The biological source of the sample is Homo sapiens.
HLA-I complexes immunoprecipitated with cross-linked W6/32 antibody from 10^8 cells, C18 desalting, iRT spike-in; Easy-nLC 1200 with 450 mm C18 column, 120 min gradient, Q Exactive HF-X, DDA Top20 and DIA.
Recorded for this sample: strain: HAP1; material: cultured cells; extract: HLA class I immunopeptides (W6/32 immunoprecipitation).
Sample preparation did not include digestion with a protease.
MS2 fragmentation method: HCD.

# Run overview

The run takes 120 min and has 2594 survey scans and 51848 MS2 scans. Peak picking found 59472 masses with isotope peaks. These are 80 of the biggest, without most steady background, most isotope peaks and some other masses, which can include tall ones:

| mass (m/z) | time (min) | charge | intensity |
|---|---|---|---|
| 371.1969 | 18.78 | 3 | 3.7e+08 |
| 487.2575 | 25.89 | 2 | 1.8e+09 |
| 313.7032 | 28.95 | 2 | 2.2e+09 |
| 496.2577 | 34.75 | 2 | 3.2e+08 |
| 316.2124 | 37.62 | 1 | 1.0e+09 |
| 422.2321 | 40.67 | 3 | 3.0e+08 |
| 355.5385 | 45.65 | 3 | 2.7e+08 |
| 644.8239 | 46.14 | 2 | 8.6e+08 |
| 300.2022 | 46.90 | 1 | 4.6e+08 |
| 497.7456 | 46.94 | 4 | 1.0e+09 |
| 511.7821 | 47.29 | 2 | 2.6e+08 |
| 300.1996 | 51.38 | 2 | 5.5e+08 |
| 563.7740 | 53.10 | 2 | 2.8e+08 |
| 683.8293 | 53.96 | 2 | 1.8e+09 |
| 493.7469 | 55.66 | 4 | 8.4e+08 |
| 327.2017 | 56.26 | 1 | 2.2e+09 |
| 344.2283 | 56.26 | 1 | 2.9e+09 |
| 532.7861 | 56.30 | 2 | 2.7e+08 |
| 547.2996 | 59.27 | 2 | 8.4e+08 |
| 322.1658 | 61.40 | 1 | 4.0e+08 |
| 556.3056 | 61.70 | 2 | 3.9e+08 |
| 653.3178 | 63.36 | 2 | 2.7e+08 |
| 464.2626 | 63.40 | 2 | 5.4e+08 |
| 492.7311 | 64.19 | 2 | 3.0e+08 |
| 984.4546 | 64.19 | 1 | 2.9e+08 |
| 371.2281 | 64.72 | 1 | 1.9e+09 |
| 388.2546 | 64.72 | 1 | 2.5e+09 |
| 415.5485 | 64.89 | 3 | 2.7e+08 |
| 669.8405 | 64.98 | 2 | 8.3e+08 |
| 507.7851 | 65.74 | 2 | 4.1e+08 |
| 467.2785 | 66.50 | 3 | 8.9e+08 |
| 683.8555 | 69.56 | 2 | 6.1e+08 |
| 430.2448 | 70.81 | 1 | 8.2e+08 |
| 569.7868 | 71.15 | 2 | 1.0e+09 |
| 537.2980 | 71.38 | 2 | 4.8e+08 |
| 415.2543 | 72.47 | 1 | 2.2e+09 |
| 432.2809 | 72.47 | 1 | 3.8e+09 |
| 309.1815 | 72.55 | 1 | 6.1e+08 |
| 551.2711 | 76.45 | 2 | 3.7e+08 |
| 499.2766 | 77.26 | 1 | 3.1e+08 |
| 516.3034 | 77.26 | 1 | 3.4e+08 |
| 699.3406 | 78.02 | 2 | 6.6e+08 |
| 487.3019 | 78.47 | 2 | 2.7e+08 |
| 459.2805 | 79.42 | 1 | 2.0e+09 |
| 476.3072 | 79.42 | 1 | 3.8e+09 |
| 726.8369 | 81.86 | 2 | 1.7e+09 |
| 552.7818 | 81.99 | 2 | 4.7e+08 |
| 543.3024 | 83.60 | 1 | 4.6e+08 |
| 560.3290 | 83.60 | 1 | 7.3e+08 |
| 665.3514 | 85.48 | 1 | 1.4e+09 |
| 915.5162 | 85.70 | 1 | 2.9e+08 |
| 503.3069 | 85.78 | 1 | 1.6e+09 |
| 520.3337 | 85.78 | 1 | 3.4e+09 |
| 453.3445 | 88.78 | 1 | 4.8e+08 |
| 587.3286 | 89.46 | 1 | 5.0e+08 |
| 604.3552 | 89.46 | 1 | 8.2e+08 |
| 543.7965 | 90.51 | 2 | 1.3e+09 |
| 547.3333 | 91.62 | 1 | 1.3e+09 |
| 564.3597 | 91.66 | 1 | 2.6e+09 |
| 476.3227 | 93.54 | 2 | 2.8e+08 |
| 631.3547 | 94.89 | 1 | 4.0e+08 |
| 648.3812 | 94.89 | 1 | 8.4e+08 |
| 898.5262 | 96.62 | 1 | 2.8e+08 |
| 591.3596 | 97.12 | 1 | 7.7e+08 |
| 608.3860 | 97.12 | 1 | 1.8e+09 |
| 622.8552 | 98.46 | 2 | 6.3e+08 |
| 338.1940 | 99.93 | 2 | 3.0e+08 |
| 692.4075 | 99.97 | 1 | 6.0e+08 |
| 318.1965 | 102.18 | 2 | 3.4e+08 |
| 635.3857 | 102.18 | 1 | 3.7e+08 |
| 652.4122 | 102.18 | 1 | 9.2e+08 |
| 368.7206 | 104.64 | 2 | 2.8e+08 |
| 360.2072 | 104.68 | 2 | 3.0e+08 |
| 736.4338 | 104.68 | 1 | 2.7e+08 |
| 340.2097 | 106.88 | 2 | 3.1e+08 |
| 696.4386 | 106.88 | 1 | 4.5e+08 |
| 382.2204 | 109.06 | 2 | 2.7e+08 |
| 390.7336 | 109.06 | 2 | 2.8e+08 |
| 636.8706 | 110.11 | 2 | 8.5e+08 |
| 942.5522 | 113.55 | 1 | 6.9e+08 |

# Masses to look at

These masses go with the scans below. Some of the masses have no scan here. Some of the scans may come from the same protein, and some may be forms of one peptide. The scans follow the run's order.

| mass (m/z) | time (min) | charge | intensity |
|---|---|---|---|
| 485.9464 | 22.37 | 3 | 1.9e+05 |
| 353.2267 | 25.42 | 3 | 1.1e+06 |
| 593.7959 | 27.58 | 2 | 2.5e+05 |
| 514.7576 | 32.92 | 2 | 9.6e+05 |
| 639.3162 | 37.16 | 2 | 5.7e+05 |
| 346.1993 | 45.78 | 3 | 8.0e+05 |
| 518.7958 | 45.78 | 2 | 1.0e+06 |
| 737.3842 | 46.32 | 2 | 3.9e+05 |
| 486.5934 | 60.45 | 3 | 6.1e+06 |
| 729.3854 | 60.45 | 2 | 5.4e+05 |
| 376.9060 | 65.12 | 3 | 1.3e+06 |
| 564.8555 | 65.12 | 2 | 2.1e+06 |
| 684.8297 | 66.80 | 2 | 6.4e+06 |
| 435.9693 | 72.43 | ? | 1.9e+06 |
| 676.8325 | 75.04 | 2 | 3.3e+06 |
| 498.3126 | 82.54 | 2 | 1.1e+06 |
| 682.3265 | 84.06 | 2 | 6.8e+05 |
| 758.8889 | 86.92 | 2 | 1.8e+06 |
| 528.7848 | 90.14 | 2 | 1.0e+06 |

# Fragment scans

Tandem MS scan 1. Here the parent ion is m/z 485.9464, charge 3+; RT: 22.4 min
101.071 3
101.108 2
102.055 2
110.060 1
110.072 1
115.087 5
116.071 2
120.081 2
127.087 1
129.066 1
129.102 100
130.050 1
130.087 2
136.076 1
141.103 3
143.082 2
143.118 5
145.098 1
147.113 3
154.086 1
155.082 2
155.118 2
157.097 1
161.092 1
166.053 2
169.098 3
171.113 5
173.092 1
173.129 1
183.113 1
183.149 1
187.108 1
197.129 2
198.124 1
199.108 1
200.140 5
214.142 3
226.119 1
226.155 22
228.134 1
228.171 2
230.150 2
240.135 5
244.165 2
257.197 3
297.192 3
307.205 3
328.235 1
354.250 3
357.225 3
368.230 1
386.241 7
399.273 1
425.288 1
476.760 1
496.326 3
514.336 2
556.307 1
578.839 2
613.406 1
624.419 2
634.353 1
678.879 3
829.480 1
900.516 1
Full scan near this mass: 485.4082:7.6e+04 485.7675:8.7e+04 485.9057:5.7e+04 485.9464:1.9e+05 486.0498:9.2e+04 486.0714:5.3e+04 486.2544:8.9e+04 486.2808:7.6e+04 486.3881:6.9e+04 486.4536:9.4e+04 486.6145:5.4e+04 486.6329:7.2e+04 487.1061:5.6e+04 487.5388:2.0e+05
Peak identities: y(4) (386.241) | b(2) (171.113) | a(2) (143.118) | y(13)++ (678.879) | imm(Q) (101.071) | y(6)++ (307.205) | y(5) (514.336) | y(11)++ (578.839) | y(2)-H2O (143.082) | imm(K) (101.108) | imm(E) (102.055) | y(6) (613.406) | y(12)-H2O++ (634.353) | y(4)-H2O (368.230) | y(2) (161.092) | b(5) (556.307) | y(8) (829.480) | y(3)++ (145.098) | y(9) (900.516)
Match: VAEKQATDVKPKAA, probability 90%
Protein: Microtubule-associated protein 1B (MAP1B, P46821)

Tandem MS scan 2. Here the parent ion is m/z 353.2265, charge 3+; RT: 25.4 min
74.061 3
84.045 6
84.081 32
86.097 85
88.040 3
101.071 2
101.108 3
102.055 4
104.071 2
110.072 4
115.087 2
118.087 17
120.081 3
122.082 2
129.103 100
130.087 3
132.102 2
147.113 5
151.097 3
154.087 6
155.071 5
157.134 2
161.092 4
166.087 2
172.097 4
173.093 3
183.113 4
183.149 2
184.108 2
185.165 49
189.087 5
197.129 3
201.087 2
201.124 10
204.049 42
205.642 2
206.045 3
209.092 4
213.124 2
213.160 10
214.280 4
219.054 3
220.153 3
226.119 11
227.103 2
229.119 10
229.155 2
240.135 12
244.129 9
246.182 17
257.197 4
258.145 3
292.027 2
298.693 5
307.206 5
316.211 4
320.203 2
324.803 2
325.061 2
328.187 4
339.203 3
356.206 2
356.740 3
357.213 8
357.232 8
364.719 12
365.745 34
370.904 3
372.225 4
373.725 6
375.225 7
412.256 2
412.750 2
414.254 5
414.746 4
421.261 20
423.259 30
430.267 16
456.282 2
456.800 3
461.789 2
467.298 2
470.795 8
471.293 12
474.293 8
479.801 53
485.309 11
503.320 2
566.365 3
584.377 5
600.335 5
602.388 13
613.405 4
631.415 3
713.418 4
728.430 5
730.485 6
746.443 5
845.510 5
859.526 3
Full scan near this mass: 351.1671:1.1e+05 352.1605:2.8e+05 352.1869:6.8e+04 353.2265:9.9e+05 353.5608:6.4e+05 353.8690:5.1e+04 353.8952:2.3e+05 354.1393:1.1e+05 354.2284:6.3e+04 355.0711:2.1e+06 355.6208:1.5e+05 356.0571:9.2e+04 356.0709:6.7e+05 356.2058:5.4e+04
Peak identities: b(2)++ (129.103) | imm(L/I) (86.097) | imm(K-NH3) (84.081) | b(7)++ (421.261) | y(1) (118.087) | b(6)++ (364.719) | b(4) (485.309) | b(8)++ (470.795) | int KDI (357.213) | b(5)-NH3++ (298.693) | b(5)++ (307.206) | b(6) (728.430) | b(5) (613.405) | b(2) (257.197) | int DLV (328.187) | b(3) (372.225) | a(1) (101.108) | imm(D) (88.040) | b(4)-H2O (467.298) | b(8)-H2O++ (461.789) | b(7)-H2O++ (412.256) | b(6)-NH3++ (356.206) | b(7)-NH3++ (412.750) | y(8)-H2O++ (456.282)
Match: KKDIKDLVV, probability 99%
Protein: NF-kappa-B-repressing factor (NKRF, O15226)

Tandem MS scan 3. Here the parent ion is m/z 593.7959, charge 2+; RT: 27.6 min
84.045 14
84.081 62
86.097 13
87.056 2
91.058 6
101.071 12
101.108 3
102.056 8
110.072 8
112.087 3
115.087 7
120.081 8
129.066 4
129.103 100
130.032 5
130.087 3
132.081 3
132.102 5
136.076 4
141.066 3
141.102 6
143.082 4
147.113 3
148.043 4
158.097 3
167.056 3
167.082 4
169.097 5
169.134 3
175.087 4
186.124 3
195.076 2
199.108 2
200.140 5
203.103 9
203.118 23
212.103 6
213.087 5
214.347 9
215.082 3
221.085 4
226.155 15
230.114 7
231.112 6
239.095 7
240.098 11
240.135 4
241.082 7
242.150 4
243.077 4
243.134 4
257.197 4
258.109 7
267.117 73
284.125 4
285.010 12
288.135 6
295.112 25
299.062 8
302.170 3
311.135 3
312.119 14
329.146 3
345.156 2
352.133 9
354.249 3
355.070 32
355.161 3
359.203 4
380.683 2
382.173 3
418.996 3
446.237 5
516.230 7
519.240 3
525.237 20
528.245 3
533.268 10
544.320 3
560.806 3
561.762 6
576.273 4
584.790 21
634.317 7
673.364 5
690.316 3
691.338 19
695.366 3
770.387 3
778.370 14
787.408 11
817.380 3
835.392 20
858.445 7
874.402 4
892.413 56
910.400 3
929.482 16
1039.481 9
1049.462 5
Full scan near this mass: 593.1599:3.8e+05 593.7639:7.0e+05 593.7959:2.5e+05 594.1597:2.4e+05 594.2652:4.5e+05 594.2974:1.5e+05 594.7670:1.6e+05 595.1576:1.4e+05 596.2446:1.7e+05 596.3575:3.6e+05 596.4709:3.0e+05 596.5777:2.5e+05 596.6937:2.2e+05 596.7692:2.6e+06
Peak identities: precursor-H2O++ (584.790) | y(8) (929.482) | b(3)-NH3 (312.119) | imm(E-H2O) (84.045) | imm(L/I) (86.097) | a(1) (101.071) | b(2)-H2O (240.098) | y(6) (787.408) | imm(E) (102.056) | b(2) (258.109) | a(2) (230.114) | b(2)-NH3 (241.082) | y(7) (858.445) | y(5) (673.364) | y(1) (132.102) | y(2)-NH3 (243.134) | y(2)-H2O (242.150) | b(3) (329.146) | b(9)++ (528.245) | b(9)-H2O++ (519.240) | b(8)-NH3 (910.400) | b(3)-H2O (311.135) | b(4)-H2O (382.173) | y(4) (544.320) | imm(R-NH3) (112.087) | y(6)-NH3 (770.387) | imm(N) (87.056)
Match: QEAANERQQL, probability 99%
Protein: Amyloid-beta precursor protein (APP, P05067)

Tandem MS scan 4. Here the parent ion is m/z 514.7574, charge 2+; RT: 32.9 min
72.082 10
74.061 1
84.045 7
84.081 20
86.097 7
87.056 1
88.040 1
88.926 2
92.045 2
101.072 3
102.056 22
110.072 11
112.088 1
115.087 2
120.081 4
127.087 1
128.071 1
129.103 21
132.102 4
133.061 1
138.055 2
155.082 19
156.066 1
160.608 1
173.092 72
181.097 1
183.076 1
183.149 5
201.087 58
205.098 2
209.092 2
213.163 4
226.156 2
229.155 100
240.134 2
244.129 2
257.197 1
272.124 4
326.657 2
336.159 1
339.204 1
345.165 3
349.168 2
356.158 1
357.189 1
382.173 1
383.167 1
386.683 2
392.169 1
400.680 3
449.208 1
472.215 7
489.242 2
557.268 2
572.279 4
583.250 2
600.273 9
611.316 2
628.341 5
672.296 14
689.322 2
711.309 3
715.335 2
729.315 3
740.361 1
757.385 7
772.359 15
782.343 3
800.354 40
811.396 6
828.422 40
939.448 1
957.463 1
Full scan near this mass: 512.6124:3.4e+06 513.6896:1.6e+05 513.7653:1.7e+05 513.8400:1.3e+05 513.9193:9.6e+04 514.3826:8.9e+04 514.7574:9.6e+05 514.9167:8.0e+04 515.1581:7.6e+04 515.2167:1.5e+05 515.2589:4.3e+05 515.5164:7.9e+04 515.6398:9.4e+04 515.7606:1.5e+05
Peak identities: y(2) (229.155) | a(2) (173.092) | b(2) (201.087) | y(7) (828.422) | b(7) (800.354) | imm(E) (102.056) | a(7) (772.359) | b(6) (672.296) | y(6) (757.385) | imm(E-H2O) (84.045) | imm(L/I) (86.097) | int AERD (472.215) | y(7)-NH3 (811.396) | y(5) (628.341) | b(3) (272.124) | y(1) (132.102) | imm(Q) (101.072) | b(7)++ (400.680) | b(7)-H2O (782.343) | b(5) (557.268) | a(3) (244.129) | y(5)-NH3 (611.316) | imm(D) (88.040) | y(6)-NH3 (740.361) | b(8)++ (449.208) | y(8)-H2O (939.448) | y(8) (957.463) | y(3)-H2O (339.204) | int AER (357.189) | imm(R-NH3) (112.088) | b(7)-NH3++ (392.169) | b(2)-H2O (183.076)
Match: AEAERDQPL, probability 99%
Protein: Pre-mRNA-splicing factor SYF1 (XAB2, Q9HCS7)

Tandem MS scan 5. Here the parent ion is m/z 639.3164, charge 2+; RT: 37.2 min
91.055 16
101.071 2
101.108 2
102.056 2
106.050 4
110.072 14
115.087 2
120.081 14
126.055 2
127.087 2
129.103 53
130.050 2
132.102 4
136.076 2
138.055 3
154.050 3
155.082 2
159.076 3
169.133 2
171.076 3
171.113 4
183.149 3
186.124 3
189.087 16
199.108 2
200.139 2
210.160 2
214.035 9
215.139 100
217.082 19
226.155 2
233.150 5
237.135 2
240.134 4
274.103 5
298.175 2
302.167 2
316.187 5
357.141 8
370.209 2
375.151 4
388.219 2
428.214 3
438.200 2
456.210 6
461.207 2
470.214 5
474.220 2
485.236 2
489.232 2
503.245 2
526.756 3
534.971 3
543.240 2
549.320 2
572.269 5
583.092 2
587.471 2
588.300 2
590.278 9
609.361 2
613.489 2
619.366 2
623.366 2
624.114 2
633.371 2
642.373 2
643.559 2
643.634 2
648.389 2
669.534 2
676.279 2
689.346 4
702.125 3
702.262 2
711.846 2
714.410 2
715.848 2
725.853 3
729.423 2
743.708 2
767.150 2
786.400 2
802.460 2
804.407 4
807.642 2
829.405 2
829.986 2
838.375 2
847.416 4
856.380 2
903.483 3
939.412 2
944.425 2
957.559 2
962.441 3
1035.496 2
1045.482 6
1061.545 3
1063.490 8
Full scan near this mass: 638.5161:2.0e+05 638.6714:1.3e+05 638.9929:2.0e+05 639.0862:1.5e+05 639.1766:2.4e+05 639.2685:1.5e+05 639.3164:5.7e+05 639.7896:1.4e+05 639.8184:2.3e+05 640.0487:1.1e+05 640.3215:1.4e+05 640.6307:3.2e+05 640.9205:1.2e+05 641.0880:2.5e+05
Peak identities: y(2) (215.139) | b(2) (217.082) | a(2) (189.087) | b(4)-H2O (357.141) | b(11) (1063.490) | b(5)-H2O (456.210) | b(11)-H2O (1045.482) | b(3) (274.103) | y(3) (316.187) | y(8) (804.407) | b(4) (375.151) | int TP-CO (171.113) | int GT (159.076) | b(10) (962.441) | y(11) (1061.545) | y(9) (903.483) | int KSAT (388.219) | b(5) (474.220) | imm(E) (102.056) | int TP (199.108) | y(8)-H2O (786.400) | b(6)-H2O (543.240) | imm(K) (101.108) | a(11) (1035.496) | b(7) (676.279) | b(10)-H2O (944.425) | y(3)-H2O (298.175)
Match: SEGTVSDKSATPV, probability 99%
Protein: Microtubule-associated protein 1B (MAP1B, P46821)

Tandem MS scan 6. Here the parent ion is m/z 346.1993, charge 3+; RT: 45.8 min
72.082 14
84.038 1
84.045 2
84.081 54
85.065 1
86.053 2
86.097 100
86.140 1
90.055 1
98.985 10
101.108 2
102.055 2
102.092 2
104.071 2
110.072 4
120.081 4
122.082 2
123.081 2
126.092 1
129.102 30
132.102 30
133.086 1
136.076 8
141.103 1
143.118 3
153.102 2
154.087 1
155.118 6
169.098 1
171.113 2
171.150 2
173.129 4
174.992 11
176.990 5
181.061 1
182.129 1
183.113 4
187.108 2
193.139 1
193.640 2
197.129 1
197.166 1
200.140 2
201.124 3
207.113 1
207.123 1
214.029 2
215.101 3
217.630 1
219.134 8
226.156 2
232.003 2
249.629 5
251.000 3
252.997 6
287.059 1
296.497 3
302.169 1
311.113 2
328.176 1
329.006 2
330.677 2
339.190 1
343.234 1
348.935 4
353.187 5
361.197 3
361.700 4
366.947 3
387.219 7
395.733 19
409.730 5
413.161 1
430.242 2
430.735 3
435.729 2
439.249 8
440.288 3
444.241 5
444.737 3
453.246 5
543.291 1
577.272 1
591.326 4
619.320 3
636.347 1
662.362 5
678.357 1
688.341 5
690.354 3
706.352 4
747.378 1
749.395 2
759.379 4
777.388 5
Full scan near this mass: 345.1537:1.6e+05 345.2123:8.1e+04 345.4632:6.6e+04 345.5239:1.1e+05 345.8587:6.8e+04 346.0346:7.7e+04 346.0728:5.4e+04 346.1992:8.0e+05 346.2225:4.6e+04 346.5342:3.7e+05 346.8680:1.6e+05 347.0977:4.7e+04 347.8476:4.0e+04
Peak identities: imm(L/I) (86.097) | imm(K-NH3) (84.081) | y(1) (132.102) | imm(Y) (136.076) | y(2) (219.134) | b(6)++ (353.187) | b(7)++ (409.730) | b(8)++ (453.246) | b(8)-H2O++ (444.241) | b(6)-NH3 (688.341) | b(2)-NH3 (183.113) | b(8)-NH3++ (444.737) | y(2)-H2O (201.124) | a(1) (101.108) | imm(E-H2O) (84.045) | imm(E) (102.055) | b(2) (200.140) | b(2)-H2O (182.129)
Match: KAYERGISL, probability 95%
Protein: Pre-mRNA-splicing factor SYF1 (XAB2, Q9HCS7)

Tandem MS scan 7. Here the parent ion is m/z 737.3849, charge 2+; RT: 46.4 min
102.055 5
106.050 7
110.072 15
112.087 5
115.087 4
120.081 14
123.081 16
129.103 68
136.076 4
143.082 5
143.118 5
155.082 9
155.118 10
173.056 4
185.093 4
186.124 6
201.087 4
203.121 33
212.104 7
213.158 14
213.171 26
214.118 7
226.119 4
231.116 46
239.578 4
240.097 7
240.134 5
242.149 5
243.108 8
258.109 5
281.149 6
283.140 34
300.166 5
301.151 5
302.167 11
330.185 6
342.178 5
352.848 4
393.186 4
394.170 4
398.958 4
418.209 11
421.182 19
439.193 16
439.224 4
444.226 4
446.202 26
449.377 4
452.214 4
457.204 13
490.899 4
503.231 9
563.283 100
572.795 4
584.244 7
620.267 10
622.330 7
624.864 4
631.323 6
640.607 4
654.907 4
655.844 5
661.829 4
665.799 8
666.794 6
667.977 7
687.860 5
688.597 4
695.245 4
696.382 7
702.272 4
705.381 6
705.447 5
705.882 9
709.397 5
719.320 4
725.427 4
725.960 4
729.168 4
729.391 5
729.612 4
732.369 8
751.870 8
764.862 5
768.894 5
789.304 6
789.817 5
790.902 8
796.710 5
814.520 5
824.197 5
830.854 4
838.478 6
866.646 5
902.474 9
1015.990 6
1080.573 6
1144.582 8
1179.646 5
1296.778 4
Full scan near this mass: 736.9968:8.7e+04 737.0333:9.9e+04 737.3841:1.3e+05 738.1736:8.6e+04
Peak identities: b(2) (231.116) | a(2) (203.121) | imm(H) (110.072) | y(4) (503.231) | precursor-CH4SO++ isotope (705.882) | y(8) (902.474) | y(6) (732.369) | y(10) (1144.582) | y(11)++ (622.330) | b(3) (330.185) | y(8)-CH4SO (838.478) | y(5) (631.323) | precursor-CH4SO++ (705.381) | y(12)-CH4SO++ (655.844) | y(12)++ (687.860) | y(11)-CH4SO (1179.646) | y(10)++ (572.795) | b(4) (444.226)
Match: VMVNQGLTKHM[Oxidation]TV, probability 99%
Protein: G2/mitotic-specific cyclin-B1 (CCNB1, P14635)

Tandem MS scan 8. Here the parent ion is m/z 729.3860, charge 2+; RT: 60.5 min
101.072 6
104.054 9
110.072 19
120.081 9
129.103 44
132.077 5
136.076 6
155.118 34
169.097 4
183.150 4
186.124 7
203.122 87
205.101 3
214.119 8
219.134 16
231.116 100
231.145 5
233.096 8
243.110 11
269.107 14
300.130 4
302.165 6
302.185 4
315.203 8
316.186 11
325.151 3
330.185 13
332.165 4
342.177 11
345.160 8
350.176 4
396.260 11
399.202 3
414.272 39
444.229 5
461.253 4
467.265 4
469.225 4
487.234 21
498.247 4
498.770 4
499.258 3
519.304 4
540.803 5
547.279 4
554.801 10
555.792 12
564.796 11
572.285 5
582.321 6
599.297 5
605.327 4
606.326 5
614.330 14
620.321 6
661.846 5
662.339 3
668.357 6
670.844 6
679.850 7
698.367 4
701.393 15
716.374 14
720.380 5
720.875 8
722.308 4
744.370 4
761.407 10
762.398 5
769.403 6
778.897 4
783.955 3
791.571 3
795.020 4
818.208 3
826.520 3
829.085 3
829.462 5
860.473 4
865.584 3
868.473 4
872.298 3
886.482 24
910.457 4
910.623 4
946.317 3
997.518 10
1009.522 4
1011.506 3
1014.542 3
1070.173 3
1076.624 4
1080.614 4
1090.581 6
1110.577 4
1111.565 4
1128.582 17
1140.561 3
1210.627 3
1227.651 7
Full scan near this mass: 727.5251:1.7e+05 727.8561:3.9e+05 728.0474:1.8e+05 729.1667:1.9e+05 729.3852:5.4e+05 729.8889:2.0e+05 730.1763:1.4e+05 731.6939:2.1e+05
Compared with scan 7, the neutral mass is about 16.00 Da lighter. Recurring here: that scan's b(2), b(3) and b(4). Shifted by that mass, divided by the ion's charge: that scan's y(4) to 487.234, y(6) to 716.374, y(8) to 886.482, y(10) to 1128.582, y(10)++ to 564.796.
Peak identities: b(2) (231.116) | a(2) (203.122) | y(8) (886.482) | y(4) (487.234) | imm(H) (110.072) | y(10) (1128.582) | y(2) (219.134) | y(11)++ (614.330) | y(6) (716.374) | int HM (269.107) | b(3) (330.185) | y(10)-H2O++ (555.792) | y(10)++ (564.796) | int VNQ (342.177) | int NQ (243.110) | y(9)-NH3 (997.518) | b(10)++ (554.801) | imm(M) (104.054) | precursor-NH3++ (720.875) | int MT (233.096) | int VN (214.119) | int MVN (345.160) | y(12)++ (679.850) | int VN-CO (186.124) | y(11) (1227.651) | b(12)++ (670.844) | b(10)-H2O (1090.581) | b(11)++ (620.321) | imm(Q) (101.072) | precursor-H2O++ (720.380) | b(4) (444.229) | y(7) (829.462) | b(5) (572.285) | b(12)-H2O++ (661.846) | int TKHM (498.247) | y(11)-H2O++ (605.327) | y(10)-NH3 (1111.565) | y(3) (350.176) | y(8)-H2O (868.473) | y(9)-H2O++ (498.770) | int NQG (300.130) | y(10)-H2O (1110.577) | y(4)-H2O (469.225) | y(6)-H2O (698.367) | y(3)-H2O (332.165) | y(9)-NH3++ (499.258) | y(9) (1014.542) | y(11)-NH3 (1210.627) | int MT-CO (205.101) | int VNQG (399.202)
Match: VMVNQGLTKHMTV, probability 99%
Protein: G2/mitotic-specific cyclin-B1 (CCNB1, P14635)

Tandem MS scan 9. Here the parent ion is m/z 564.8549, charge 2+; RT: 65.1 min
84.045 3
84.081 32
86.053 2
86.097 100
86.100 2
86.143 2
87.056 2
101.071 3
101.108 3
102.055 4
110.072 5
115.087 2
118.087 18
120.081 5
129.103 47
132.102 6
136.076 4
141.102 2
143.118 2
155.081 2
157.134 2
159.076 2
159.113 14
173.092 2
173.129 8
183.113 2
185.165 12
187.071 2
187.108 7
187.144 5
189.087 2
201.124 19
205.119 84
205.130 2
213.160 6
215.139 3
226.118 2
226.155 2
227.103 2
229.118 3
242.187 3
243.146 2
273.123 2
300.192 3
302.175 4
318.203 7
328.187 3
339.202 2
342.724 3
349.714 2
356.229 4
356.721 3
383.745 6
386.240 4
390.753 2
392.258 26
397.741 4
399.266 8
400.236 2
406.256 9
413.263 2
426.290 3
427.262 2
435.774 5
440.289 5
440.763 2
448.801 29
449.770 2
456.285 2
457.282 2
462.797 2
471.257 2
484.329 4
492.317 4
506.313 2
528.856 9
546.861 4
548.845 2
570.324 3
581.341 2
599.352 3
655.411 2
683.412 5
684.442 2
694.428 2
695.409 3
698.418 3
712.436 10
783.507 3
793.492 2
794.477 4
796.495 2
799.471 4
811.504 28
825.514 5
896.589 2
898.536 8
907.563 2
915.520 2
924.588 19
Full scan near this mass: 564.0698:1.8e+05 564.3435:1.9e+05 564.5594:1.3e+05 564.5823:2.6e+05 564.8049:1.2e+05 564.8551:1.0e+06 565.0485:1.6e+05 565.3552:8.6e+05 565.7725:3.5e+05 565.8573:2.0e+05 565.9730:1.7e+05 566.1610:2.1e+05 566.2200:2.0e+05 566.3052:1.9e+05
Peak identities: imm(L/I) (86.097) | y(2) (205.119) | imm(K-NH3) (84.081) | b(7) (811.504) | int IS (201.124) | b(8) (924.588) | y(1) (118.087) | int IV-CO (185.165) | b(6) (712.436) | b(7)++ (406.256) | int IS-CO (173.129) | y(2)-H2O (187.108) | y(3) (318.203) | int IV (213.160) | b(4) (484.329) | b(7)-NH3++ (397.741) | b(7)-NH3 (794.477) | b(3) (356.229) | a(1) (101.108) | b(5) (599.352) | int DI (229.118) | int DIV (328.187) | a(7) (783.507) | b(2) (242.187) | b(6)++ (356.721) | y(3)-H2O (300.192) | b(6)-NH3 (695.409) | b(8)++ (462.797) | b(9)++ (506.313) | b(7)-H2O (793.492) | imm(N) (87.056) | b(6)-H2O (694.428) | a(8) (896.589) | int NK (243.146) | b(8)-NH3 (907.563) | int IS-H2O (183.113) | b(5)-H2O (581.341) | a(6) (684.442) | int KDIV (456.285) | b(3)-NH3 (339.202) | int LNKD (471.257)
Match: KLNKDIVISV, probability 99%
Protein: X-ray repair cross-complementing protein 6 (XRCC6, P12956)

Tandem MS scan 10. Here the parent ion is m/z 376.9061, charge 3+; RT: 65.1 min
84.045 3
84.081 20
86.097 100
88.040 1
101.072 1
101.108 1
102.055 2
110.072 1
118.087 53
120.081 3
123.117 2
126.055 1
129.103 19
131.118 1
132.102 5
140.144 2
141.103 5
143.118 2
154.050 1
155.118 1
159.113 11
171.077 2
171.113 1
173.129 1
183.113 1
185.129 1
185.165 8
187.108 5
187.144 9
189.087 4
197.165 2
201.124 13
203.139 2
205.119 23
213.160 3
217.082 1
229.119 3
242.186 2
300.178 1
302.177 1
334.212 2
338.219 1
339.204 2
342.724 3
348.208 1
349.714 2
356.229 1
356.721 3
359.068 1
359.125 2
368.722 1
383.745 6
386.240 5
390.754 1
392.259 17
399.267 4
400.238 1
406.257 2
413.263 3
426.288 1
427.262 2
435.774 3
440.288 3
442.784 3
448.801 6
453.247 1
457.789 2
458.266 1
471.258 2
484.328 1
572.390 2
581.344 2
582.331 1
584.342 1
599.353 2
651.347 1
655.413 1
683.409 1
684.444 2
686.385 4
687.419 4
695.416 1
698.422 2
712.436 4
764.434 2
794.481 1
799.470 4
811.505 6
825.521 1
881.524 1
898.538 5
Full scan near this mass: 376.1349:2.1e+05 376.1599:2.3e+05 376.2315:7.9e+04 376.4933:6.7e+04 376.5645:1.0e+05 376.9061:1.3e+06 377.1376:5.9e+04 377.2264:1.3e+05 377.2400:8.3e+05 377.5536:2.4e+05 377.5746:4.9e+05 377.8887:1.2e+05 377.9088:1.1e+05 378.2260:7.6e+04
The same neutral mass as scan 9, at another charge and at about the same time. Recurring here: scan 9's b(4), b(5), b(6), b(6)++, b(7), b(7)++, y(1) and y(2).
Peak identities: imm(L/I) (86.097) | y(1) (118.087) | y(2) (205.119) | imm(K-NH3) (84.081) | int IS (201.124) | int IV-CO (185.165) | b(7) (811.505) | y(2)-H2O (187.108) | b(6) (712.436) | b(6)++ (356.721) | int IV (213.160) | int DI (229.119) | b(7)++ (406.257) | b(2) (242.186) | int LNKD (471.258) | b(3)-NH3 (339.204) | b(5) (599.353) | b(5)-H2O (581.344) | a(6) (684.444) | int IS-H2O (183.113) | int IS-CO (173.129) | b(3) (356.229) | b(6)-NH3 (695.416) | b(6)-NH3++ (348.208) | a(1) (101.108) | b(4) (484.328) | b(5)++ (300.178) | imm(D) (88.040) | b(7)-NH3 (794.481) | b(5)-NH3 (582.331) | b(3)-H2O (338.219)
Match: KLNKDIVISV, probability 99%
Protein: X-ray repair cross-complementing protein 6 (XRCC6, P12956)

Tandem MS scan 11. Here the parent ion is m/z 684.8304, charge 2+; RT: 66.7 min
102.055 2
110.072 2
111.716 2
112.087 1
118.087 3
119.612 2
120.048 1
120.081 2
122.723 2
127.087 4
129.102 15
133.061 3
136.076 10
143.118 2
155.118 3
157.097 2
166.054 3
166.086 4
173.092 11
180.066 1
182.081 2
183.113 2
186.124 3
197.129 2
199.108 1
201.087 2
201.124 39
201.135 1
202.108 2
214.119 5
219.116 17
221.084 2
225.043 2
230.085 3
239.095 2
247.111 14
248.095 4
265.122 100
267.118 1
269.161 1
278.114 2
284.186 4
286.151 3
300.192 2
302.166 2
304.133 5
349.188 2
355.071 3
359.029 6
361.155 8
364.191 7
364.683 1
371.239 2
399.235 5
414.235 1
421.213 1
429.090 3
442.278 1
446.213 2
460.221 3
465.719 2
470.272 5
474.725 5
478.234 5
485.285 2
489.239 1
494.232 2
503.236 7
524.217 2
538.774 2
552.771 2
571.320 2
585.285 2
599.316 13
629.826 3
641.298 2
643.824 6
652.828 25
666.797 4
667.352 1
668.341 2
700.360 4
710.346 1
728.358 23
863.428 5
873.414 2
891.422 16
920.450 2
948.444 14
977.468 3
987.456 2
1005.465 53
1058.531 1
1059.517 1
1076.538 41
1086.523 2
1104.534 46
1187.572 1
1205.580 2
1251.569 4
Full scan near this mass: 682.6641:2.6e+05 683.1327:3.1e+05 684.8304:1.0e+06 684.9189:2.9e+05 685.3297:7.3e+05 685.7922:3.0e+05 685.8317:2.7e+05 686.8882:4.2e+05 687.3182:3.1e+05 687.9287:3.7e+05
Peak identities: y(2) (265.122) | b(9) (1005.465) | b(10) (1104.534) | a(10) (1076.538) | y(2)-CH4SO (201.124) | precursor-CH4SO++ (652.828) | b(6) (728.358) | b(7) (891.422) | int GV-CO (129.102) | b(8) (948.444) | y(2)-H2O (247.111) | b(5) (599.316) | int AE-CO (173.092) | imm(Y) (136.076) | int GGVM[Oxidation] (361.155) | y(3) (364.191) | b(9)++ (503.236) | int GGV (214.119) | a(7) (863.428) | b(8)++ (474.725) | int GVM[Oxidation] (304.133) | b(4) (470.272) | b(3) (399.235) | y(5) (478.234) | b(11) (1251.569) | a(6) (700.360) | b(2) (286.151) | y(1) (118.087) | a(9) (977.468) | b(8)-H2O++ (465.719) | b(10)-H2O (1086.523) | a(3) (371.239) | int YGG (278.114) | a(8) (920.450) | int GV (157.097) | y(6) (641.298) | a(5) (571.320) | b(7)-H2O (873.414) | b(9)-H2O++ (494.232) | y(3)-CH4SO (300.192) | b(9)-H2O (987.456) | imm(E) (102.055) | b(10)++ (552.771) | int AE (201.087) | b(7)++ (446.213) | y(5)-CH4SO (414.235) | y(4) (421.213) | imm(R-NH3) (112.087) | b(6)++ (364.683) | a(4) (442.278) | b(6)-H2O (710.346) | b(11)-CH4SO (1187.572)
Match: REIAEEYGGVM[Oxidation]V, probability 99%
Protein: Vigilin (HDLBP, Q00341)

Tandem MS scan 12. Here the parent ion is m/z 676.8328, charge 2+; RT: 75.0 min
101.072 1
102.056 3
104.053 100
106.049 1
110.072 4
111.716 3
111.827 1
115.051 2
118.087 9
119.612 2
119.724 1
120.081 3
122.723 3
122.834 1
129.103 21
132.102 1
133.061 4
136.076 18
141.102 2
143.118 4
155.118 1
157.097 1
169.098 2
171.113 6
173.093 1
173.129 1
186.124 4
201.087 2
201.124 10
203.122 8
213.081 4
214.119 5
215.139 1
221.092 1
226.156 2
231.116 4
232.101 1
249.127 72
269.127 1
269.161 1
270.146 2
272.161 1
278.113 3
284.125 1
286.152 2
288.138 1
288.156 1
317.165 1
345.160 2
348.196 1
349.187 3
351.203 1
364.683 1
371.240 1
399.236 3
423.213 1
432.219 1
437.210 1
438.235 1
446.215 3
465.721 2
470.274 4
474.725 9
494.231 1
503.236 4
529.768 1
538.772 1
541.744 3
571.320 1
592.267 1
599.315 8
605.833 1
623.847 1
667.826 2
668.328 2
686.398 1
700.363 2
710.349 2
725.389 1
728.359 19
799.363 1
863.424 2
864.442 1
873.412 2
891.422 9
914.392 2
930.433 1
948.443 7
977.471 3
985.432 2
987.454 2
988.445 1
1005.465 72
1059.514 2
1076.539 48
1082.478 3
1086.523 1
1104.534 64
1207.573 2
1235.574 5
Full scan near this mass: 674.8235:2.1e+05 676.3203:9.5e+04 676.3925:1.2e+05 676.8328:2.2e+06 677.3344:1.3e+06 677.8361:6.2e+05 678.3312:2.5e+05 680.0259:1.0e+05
Relative to scan 11, the neutral mass is about 16.00 Da lighter. Recurring here: scan 11's b(7), b(7)++, b(8), b(8)++, b(9), b(9)++, b(10) and y(1). Moved by the same mass: that scan's b(11) to 1235.574, y(2) to 249.127, y(3) to 348.196.
Peak identities: imm(M) (104.053) | y(2) (249.127) | b(9) (1005.465) | b(10) (1104.534) | a(10) (1076.539) | int GV-CO (129.103) | b(6) (728.359) | imm(Y) (136.076) | y(1) (118.087) | b(8)++ (474.725) | b(7) (891.422) | b(5) (599.315) | b(8) (948.443) | b(11) (1235.574) | int GGV (214.119) | b(4) (470.274) | b(9)++ (503.236) | y(2)-H2O (231.116) | b(7)++ (446.215) | a(9) (977.471) | b(3) (399.236) | int YGG (278.113) | imm(E) (102.056) | a(11) (1207.573) | b(7)-H2O (873.412) | b(6)-H2O (710.349) | a(7) (863.424) | int GGVM (345.160) | b(8)-H2O++ (465.721) | a(6) (700.363) | precursor-H2O++ isotope (668.328) | int GG (115.051) | int AE (201.087) | precursor-H2O++ (667.826) | b(2) (286.152) | b(9)-H2O (987.454) | b(9)-NH3 (988.445) | b(9)-H2O++ (494.231) | int YG (221.092) | b(6)++ (364.683) | b(7)-H2O++ (437.210) | b(10)-H2O (1086.523) | a(3) (371.240) | b(2)-NH3 (269.127) | int GVM (288.138) | a(5) (571.320) | y(3) (348.196) | int AE-CO (173.093) | b(8)-H2O (930.433) | int GV (157.097)
Match: REIAEEYGGVMV, probability 99%
Protein: Vigilin (HDLBP, Q00341)

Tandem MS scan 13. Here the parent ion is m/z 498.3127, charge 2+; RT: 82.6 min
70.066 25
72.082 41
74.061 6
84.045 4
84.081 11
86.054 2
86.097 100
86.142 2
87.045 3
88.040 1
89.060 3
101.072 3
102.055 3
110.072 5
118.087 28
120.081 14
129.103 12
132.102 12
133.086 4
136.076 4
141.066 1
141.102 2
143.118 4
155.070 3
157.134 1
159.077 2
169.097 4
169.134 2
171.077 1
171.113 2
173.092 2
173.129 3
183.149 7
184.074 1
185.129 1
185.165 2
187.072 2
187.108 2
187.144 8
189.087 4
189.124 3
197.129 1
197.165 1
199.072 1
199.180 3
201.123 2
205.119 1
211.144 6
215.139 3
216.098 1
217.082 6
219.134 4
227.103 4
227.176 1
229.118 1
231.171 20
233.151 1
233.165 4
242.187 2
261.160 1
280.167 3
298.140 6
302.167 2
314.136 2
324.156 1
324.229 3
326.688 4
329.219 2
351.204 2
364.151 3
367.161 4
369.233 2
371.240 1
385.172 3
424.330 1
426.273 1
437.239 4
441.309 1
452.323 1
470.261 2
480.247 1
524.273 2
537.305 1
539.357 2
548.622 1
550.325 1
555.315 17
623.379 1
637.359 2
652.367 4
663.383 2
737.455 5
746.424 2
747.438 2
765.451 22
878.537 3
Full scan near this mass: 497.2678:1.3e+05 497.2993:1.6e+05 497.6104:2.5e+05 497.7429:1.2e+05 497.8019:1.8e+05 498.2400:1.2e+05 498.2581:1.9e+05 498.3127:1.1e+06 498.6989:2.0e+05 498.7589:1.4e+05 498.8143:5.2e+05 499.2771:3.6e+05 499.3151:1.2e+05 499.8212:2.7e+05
Peak identities: imm(L/I) (86.097) | imm(V) (72.082) | y(1) (118.087) | imm(P) (70.066) | b(7) (765.451) | y(2) (231.171) | b(5) (555.315) | imm(K-NH3) (84.081) | int PI-CO (183.149) | int PI (211.144) | a(7) (737.455) | imm(E-H2O) (84.045) | b(6)++ (326.688) | b(6) (652.367) | int PEPI (437.239) | int PE (227.103) | imm(E) (102.055) | int IL-CO (199.180) | b(8) (878.537) | int LS-CO (173.129) | int PIL (324.229) | int LS (201.123) | b(3) (329.219) | b(7)-H2O (747.438) | b(2) (242.187) | int SPE (314.136) | int IL (227.176) | int PEP (324.156) | int PEPIL (550.325) | y(4) (441.309) | b(4) (426.273) | b(5)-H2O (537.305)
Match: KLSPEPILV, probability 99%
Protein: G2/mitotic-specific cyclin-B1 (CCNB1, P14635)

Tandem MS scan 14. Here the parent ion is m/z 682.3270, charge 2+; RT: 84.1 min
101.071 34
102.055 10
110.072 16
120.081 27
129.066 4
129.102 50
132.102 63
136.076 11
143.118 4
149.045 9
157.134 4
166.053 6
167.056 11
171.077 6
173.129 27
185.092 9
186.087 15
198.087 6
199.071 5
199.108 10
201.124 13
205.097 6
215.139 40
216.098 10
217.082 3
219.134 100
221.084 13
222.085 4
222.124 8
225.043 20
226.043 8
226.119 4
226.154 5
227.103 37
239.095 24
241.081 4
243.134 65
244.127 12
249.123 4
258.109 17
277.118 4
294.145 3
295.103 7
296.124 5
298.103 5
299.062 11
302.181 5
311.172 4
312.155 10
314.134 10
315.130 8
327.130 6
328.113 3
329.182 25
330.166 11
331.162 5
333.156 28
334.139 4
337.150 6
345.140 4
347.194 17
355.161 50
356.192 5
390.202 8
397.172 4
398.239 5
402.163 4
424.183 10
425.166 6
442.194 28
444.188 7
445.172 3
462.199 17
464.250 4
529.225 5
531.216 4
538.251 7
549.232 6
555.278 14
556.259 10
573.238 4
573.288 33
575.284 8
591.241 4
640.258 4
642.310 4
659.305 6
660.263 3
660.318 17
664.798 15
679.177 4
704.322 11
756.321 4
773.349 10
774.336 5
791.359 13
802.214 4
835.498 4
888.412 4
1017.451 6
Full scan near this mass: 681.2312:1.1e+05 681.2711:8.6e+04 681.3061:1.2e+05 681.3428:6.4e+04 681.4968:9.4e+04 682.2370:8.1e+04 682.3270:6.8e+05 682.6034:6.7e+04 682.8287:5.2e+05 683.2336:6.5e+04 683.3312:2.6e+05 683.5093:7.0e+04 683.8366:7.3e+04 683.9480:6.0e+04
Peak identities: y(2) (219.134) | b(2) (243.134) | y(1) (132.102) | int PEQ (355.161) | a(2) (215.139) | imm(Q) (101.071) | y(5) (573.288) | int FGQ (333.156) | int QESP (442.194) | imm(F) (120.081) | y(3)-H2O (329.182) | y(3) (347.194) | int EFGQ (462.199) | y(6) (660.318) | y(5)-H2O (555.278) | y(2)-H2O (201.124) | b(7) (791.359) | y(3)-NH3 (330.166) | b(6) (704.322) | y(5)-NH3 (556.259) | b(7)-H2O (773.349) | int ESP (314.134) | imm(E) (102.055) | b(5) (575.284) | b(3) (390.202) | int GQE (315.130) | b(9) (1017.451) | int QES-H2O (327.130) | int PEQ-H2O (337.150) | int ESP-H2O (296.124) | b(7)-NH3 (774.336) | int GQES (402.163) | int EFG (334.139) | y(6)-H2O (642.310) | int QES (345.140) | b(8) (888.412)
Match: IEFGQESPEQSL, probability 99%
Protein: Microtubule-associated protein 1B (MAP1B, P46821)

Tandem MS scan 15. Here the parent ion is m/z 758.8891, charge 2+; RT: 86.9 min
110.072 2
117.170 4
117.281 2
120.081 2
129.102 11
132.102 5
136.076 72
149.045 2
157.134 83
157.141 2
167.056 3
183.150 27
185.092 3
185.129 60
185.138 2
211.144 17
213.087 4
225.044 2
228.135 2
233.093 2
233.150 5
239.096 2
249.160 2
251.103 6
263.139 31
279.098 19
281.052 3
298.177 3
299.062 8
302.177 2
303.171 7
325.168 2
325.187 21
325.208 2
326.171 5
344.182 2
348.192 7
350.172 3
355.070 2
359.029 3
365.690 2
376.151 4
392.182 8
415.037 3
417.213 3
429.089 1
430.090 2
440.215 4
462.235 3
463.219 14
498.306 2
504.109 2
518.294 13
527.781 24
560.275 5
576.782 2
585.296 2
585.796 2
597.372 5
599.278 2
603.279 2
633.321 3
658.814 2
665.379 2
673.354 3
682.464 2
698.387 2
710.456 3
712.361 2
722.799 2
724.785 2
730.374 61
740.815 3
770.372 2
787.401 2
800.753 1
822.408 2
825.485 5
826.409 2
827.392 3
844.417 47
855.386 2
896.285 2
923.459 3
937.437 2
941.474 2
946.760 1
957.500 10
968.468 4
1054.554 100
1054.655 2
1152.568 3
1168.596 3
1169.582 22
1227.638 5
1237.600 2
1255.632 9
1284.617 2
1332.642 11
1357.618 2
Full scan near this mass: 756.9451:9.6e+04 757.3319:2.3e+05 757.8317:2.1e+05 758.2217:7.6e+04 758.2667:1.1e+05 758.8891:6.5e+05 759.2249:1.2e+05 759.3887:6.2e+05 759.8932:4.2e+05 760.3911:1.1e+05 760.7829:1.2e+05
Peak identities: y(9) (1054.554) | a(2) (157.134) | imm(Y) (136.076) | y(6) (730.374) | b(2) (185.129) | y(7) (844.417) | int PI-CO (183.150) | y(9)++ (527.781) | y(10) (1169.582) | int PIN (325.187) | int YD (279.098) | int PI (211.144) | b(4) (463.219) | y(4) (518.294) | y(11) (1332.642) | y(8) (957.500) | int LYD (392.182) | b(3) (348.192) | int YD-CO (251.103) | b(5) (560.275) | y(2) (233.150) | y(1) (132.102) | int DPI (326.171) | int DP (213.087) | int DPIN (440.215) | int YDP (376.151) | y(5) (633.321) | int DP-CO (185.092) | y(7)-NH3 (827.392) | b(6) (673.354) | b(7) (787.401) | y(10)-NH3++ (576.782) | y(10)++ isotope (585.796) | b(11) (1284.617) | b(7)-NH3 (770.372) | y(6)-H2O (712.361) | y(10)++ (585.296) | y(7)-H2O (826.409) | int PDRET (599.278) | y(3)-H2O (344.182) | y(6)++ (365.690) | int IN (228.135)
Match: ALYDPINPDRETL, probability 99%
Protein: Transmembrane protein 143 (TMEM143, Q96AN5)

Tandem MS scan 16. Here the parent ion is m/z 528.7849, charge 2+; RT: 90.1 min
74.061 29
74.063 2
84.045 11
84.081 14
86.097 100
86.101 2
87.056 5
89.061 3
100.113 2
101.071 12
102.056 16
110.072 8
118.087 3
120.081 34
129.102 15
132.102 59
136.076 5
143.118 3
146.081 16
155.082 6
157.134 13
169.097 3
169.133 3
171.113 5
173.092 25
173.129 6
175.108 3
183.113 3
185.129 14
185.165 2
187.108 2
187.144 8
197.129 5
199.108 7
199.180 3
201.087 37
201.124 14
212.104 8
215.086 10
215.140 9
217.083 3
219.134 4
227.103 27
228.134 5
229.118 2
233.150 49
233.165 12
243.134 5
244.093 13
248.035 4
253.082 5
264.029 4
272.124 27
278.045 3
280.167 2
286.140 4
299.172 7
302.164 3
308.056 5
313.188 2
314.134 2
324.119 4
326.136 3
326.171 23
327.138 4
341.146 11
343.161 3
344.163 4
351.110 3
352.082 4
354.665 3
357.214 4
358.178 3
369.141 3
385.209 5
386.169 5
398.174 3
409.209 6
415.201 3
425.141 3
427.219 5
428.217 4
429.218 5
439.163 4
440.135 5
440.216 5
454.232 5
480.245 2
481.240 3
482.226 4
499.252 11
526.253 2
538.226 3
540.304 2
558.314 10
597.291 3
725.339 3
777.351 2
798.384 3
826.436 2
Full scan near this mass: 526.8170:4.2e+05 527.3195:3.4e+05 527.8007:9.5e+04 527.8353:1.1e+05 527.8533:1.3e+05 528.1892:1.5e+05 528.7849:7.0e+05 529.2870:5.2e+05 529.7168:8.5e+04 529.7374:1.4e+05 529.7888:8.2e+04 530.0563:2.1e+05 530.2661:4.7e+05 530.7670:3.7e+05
Peak identities: imm(L/I) (86.097) | y(1) (132.102) | y(2) (233.150) | b(2) (201.087) | imm(T) (74.061) | b(3) (272.124) | a(2) (173.092) | int PEV (326.171) | imm(E) (102.056) | b(5) (499.252) | int NPE (341.146) | imm(E-H2O) (84.045) | y(5) (558.314) | y(2)-H2O (215.140) | int ALN (299.172) | imm(N) (87.056) | int NPEV (440.216) | int PEVT (427.219) | int LNPE (454.232) | b(4) (385.209) | a(4) (357.214) | int EALN (428.217) | b(5)-NH3 (482.226) | b(5)-H2O (481.240) | y(5)-H2O (540.304)
Match: AEALNPEVTL, probability 99%
Protein: Syncoilin (SYNC, Q9H7C4)

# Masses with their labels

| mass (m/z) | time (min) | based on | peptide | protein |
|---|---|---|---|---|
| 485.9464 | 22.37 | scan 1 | VAEKQATDVKPKAA | MAP1B |
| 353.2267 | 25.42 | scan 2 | KKDIKDLVV | NKRF |
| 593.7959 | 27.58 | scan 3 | QEAANERQQL | APP |
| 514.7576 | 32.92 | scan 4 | AEAERDQPL | XAB2 |
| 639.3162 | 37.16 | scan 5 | SEGTVSDKSATPV | MAP1B |
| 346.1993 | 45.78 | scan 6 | KAYERGISL | XAB2 |
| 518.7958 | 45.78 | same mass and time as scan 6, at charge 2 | KAYERGISL | XAB2 |
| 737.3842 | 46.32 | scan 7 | VMVNQGLTKHM[Oxidation]TV | CCNB1 |
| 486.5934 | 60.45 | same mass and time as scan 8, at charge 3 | VMVNQGLTKHMTV | CCNB1 |
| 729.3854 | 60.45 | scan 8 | VMVNQGLTKHMTV | CCNB1 |
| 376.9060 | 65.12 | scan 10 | KLNKDIVISV | XRCC6 |
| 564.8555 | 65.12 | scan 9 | KLNKDIVISV | XRCC6 |
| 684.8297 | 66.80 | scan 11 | REIAEEYGGVM[Oxidation]V | HDLBP |
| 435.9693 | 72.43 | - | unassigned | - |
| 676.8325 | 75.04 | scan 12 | REIAEEYGGVMV | HDLBP |
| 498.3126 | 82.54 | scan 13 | KLSPEPILV | CCNB1 |
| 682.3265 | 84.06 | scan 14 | IEFGQESPEQSL | MAP1B |
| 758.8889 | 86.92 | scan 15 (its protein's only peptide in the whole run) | ALYDPINPDRETL | TMEM143 (rests on one peptide) |
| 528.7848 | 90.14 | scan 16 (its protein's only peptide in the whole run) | AEALNPEVTL | SYNC (rests on one peptide) |

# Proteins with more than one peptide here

- Scans 1, 5 and 14: 3 peptides of Microtubule-associated protein 1B (MAP1B, P46821). These scans cover residues 620-633, 1522-1534 and 1647-1658 of its 2468 residues.
- Scans 4 and 6: 2 peptides of Pre-mRNA-splicing factor SYF1 (XAB2, Q9HCS7). These scans cover residues 539-547 and 781-789 of its 855 residues.
- Scans 7, 8 and 13: 2 peptides of G2/mitotic-specific cyclin-B1 (CCNB1, P14635). These scans cover residues 114-122 and 388-400 of its 433 residues.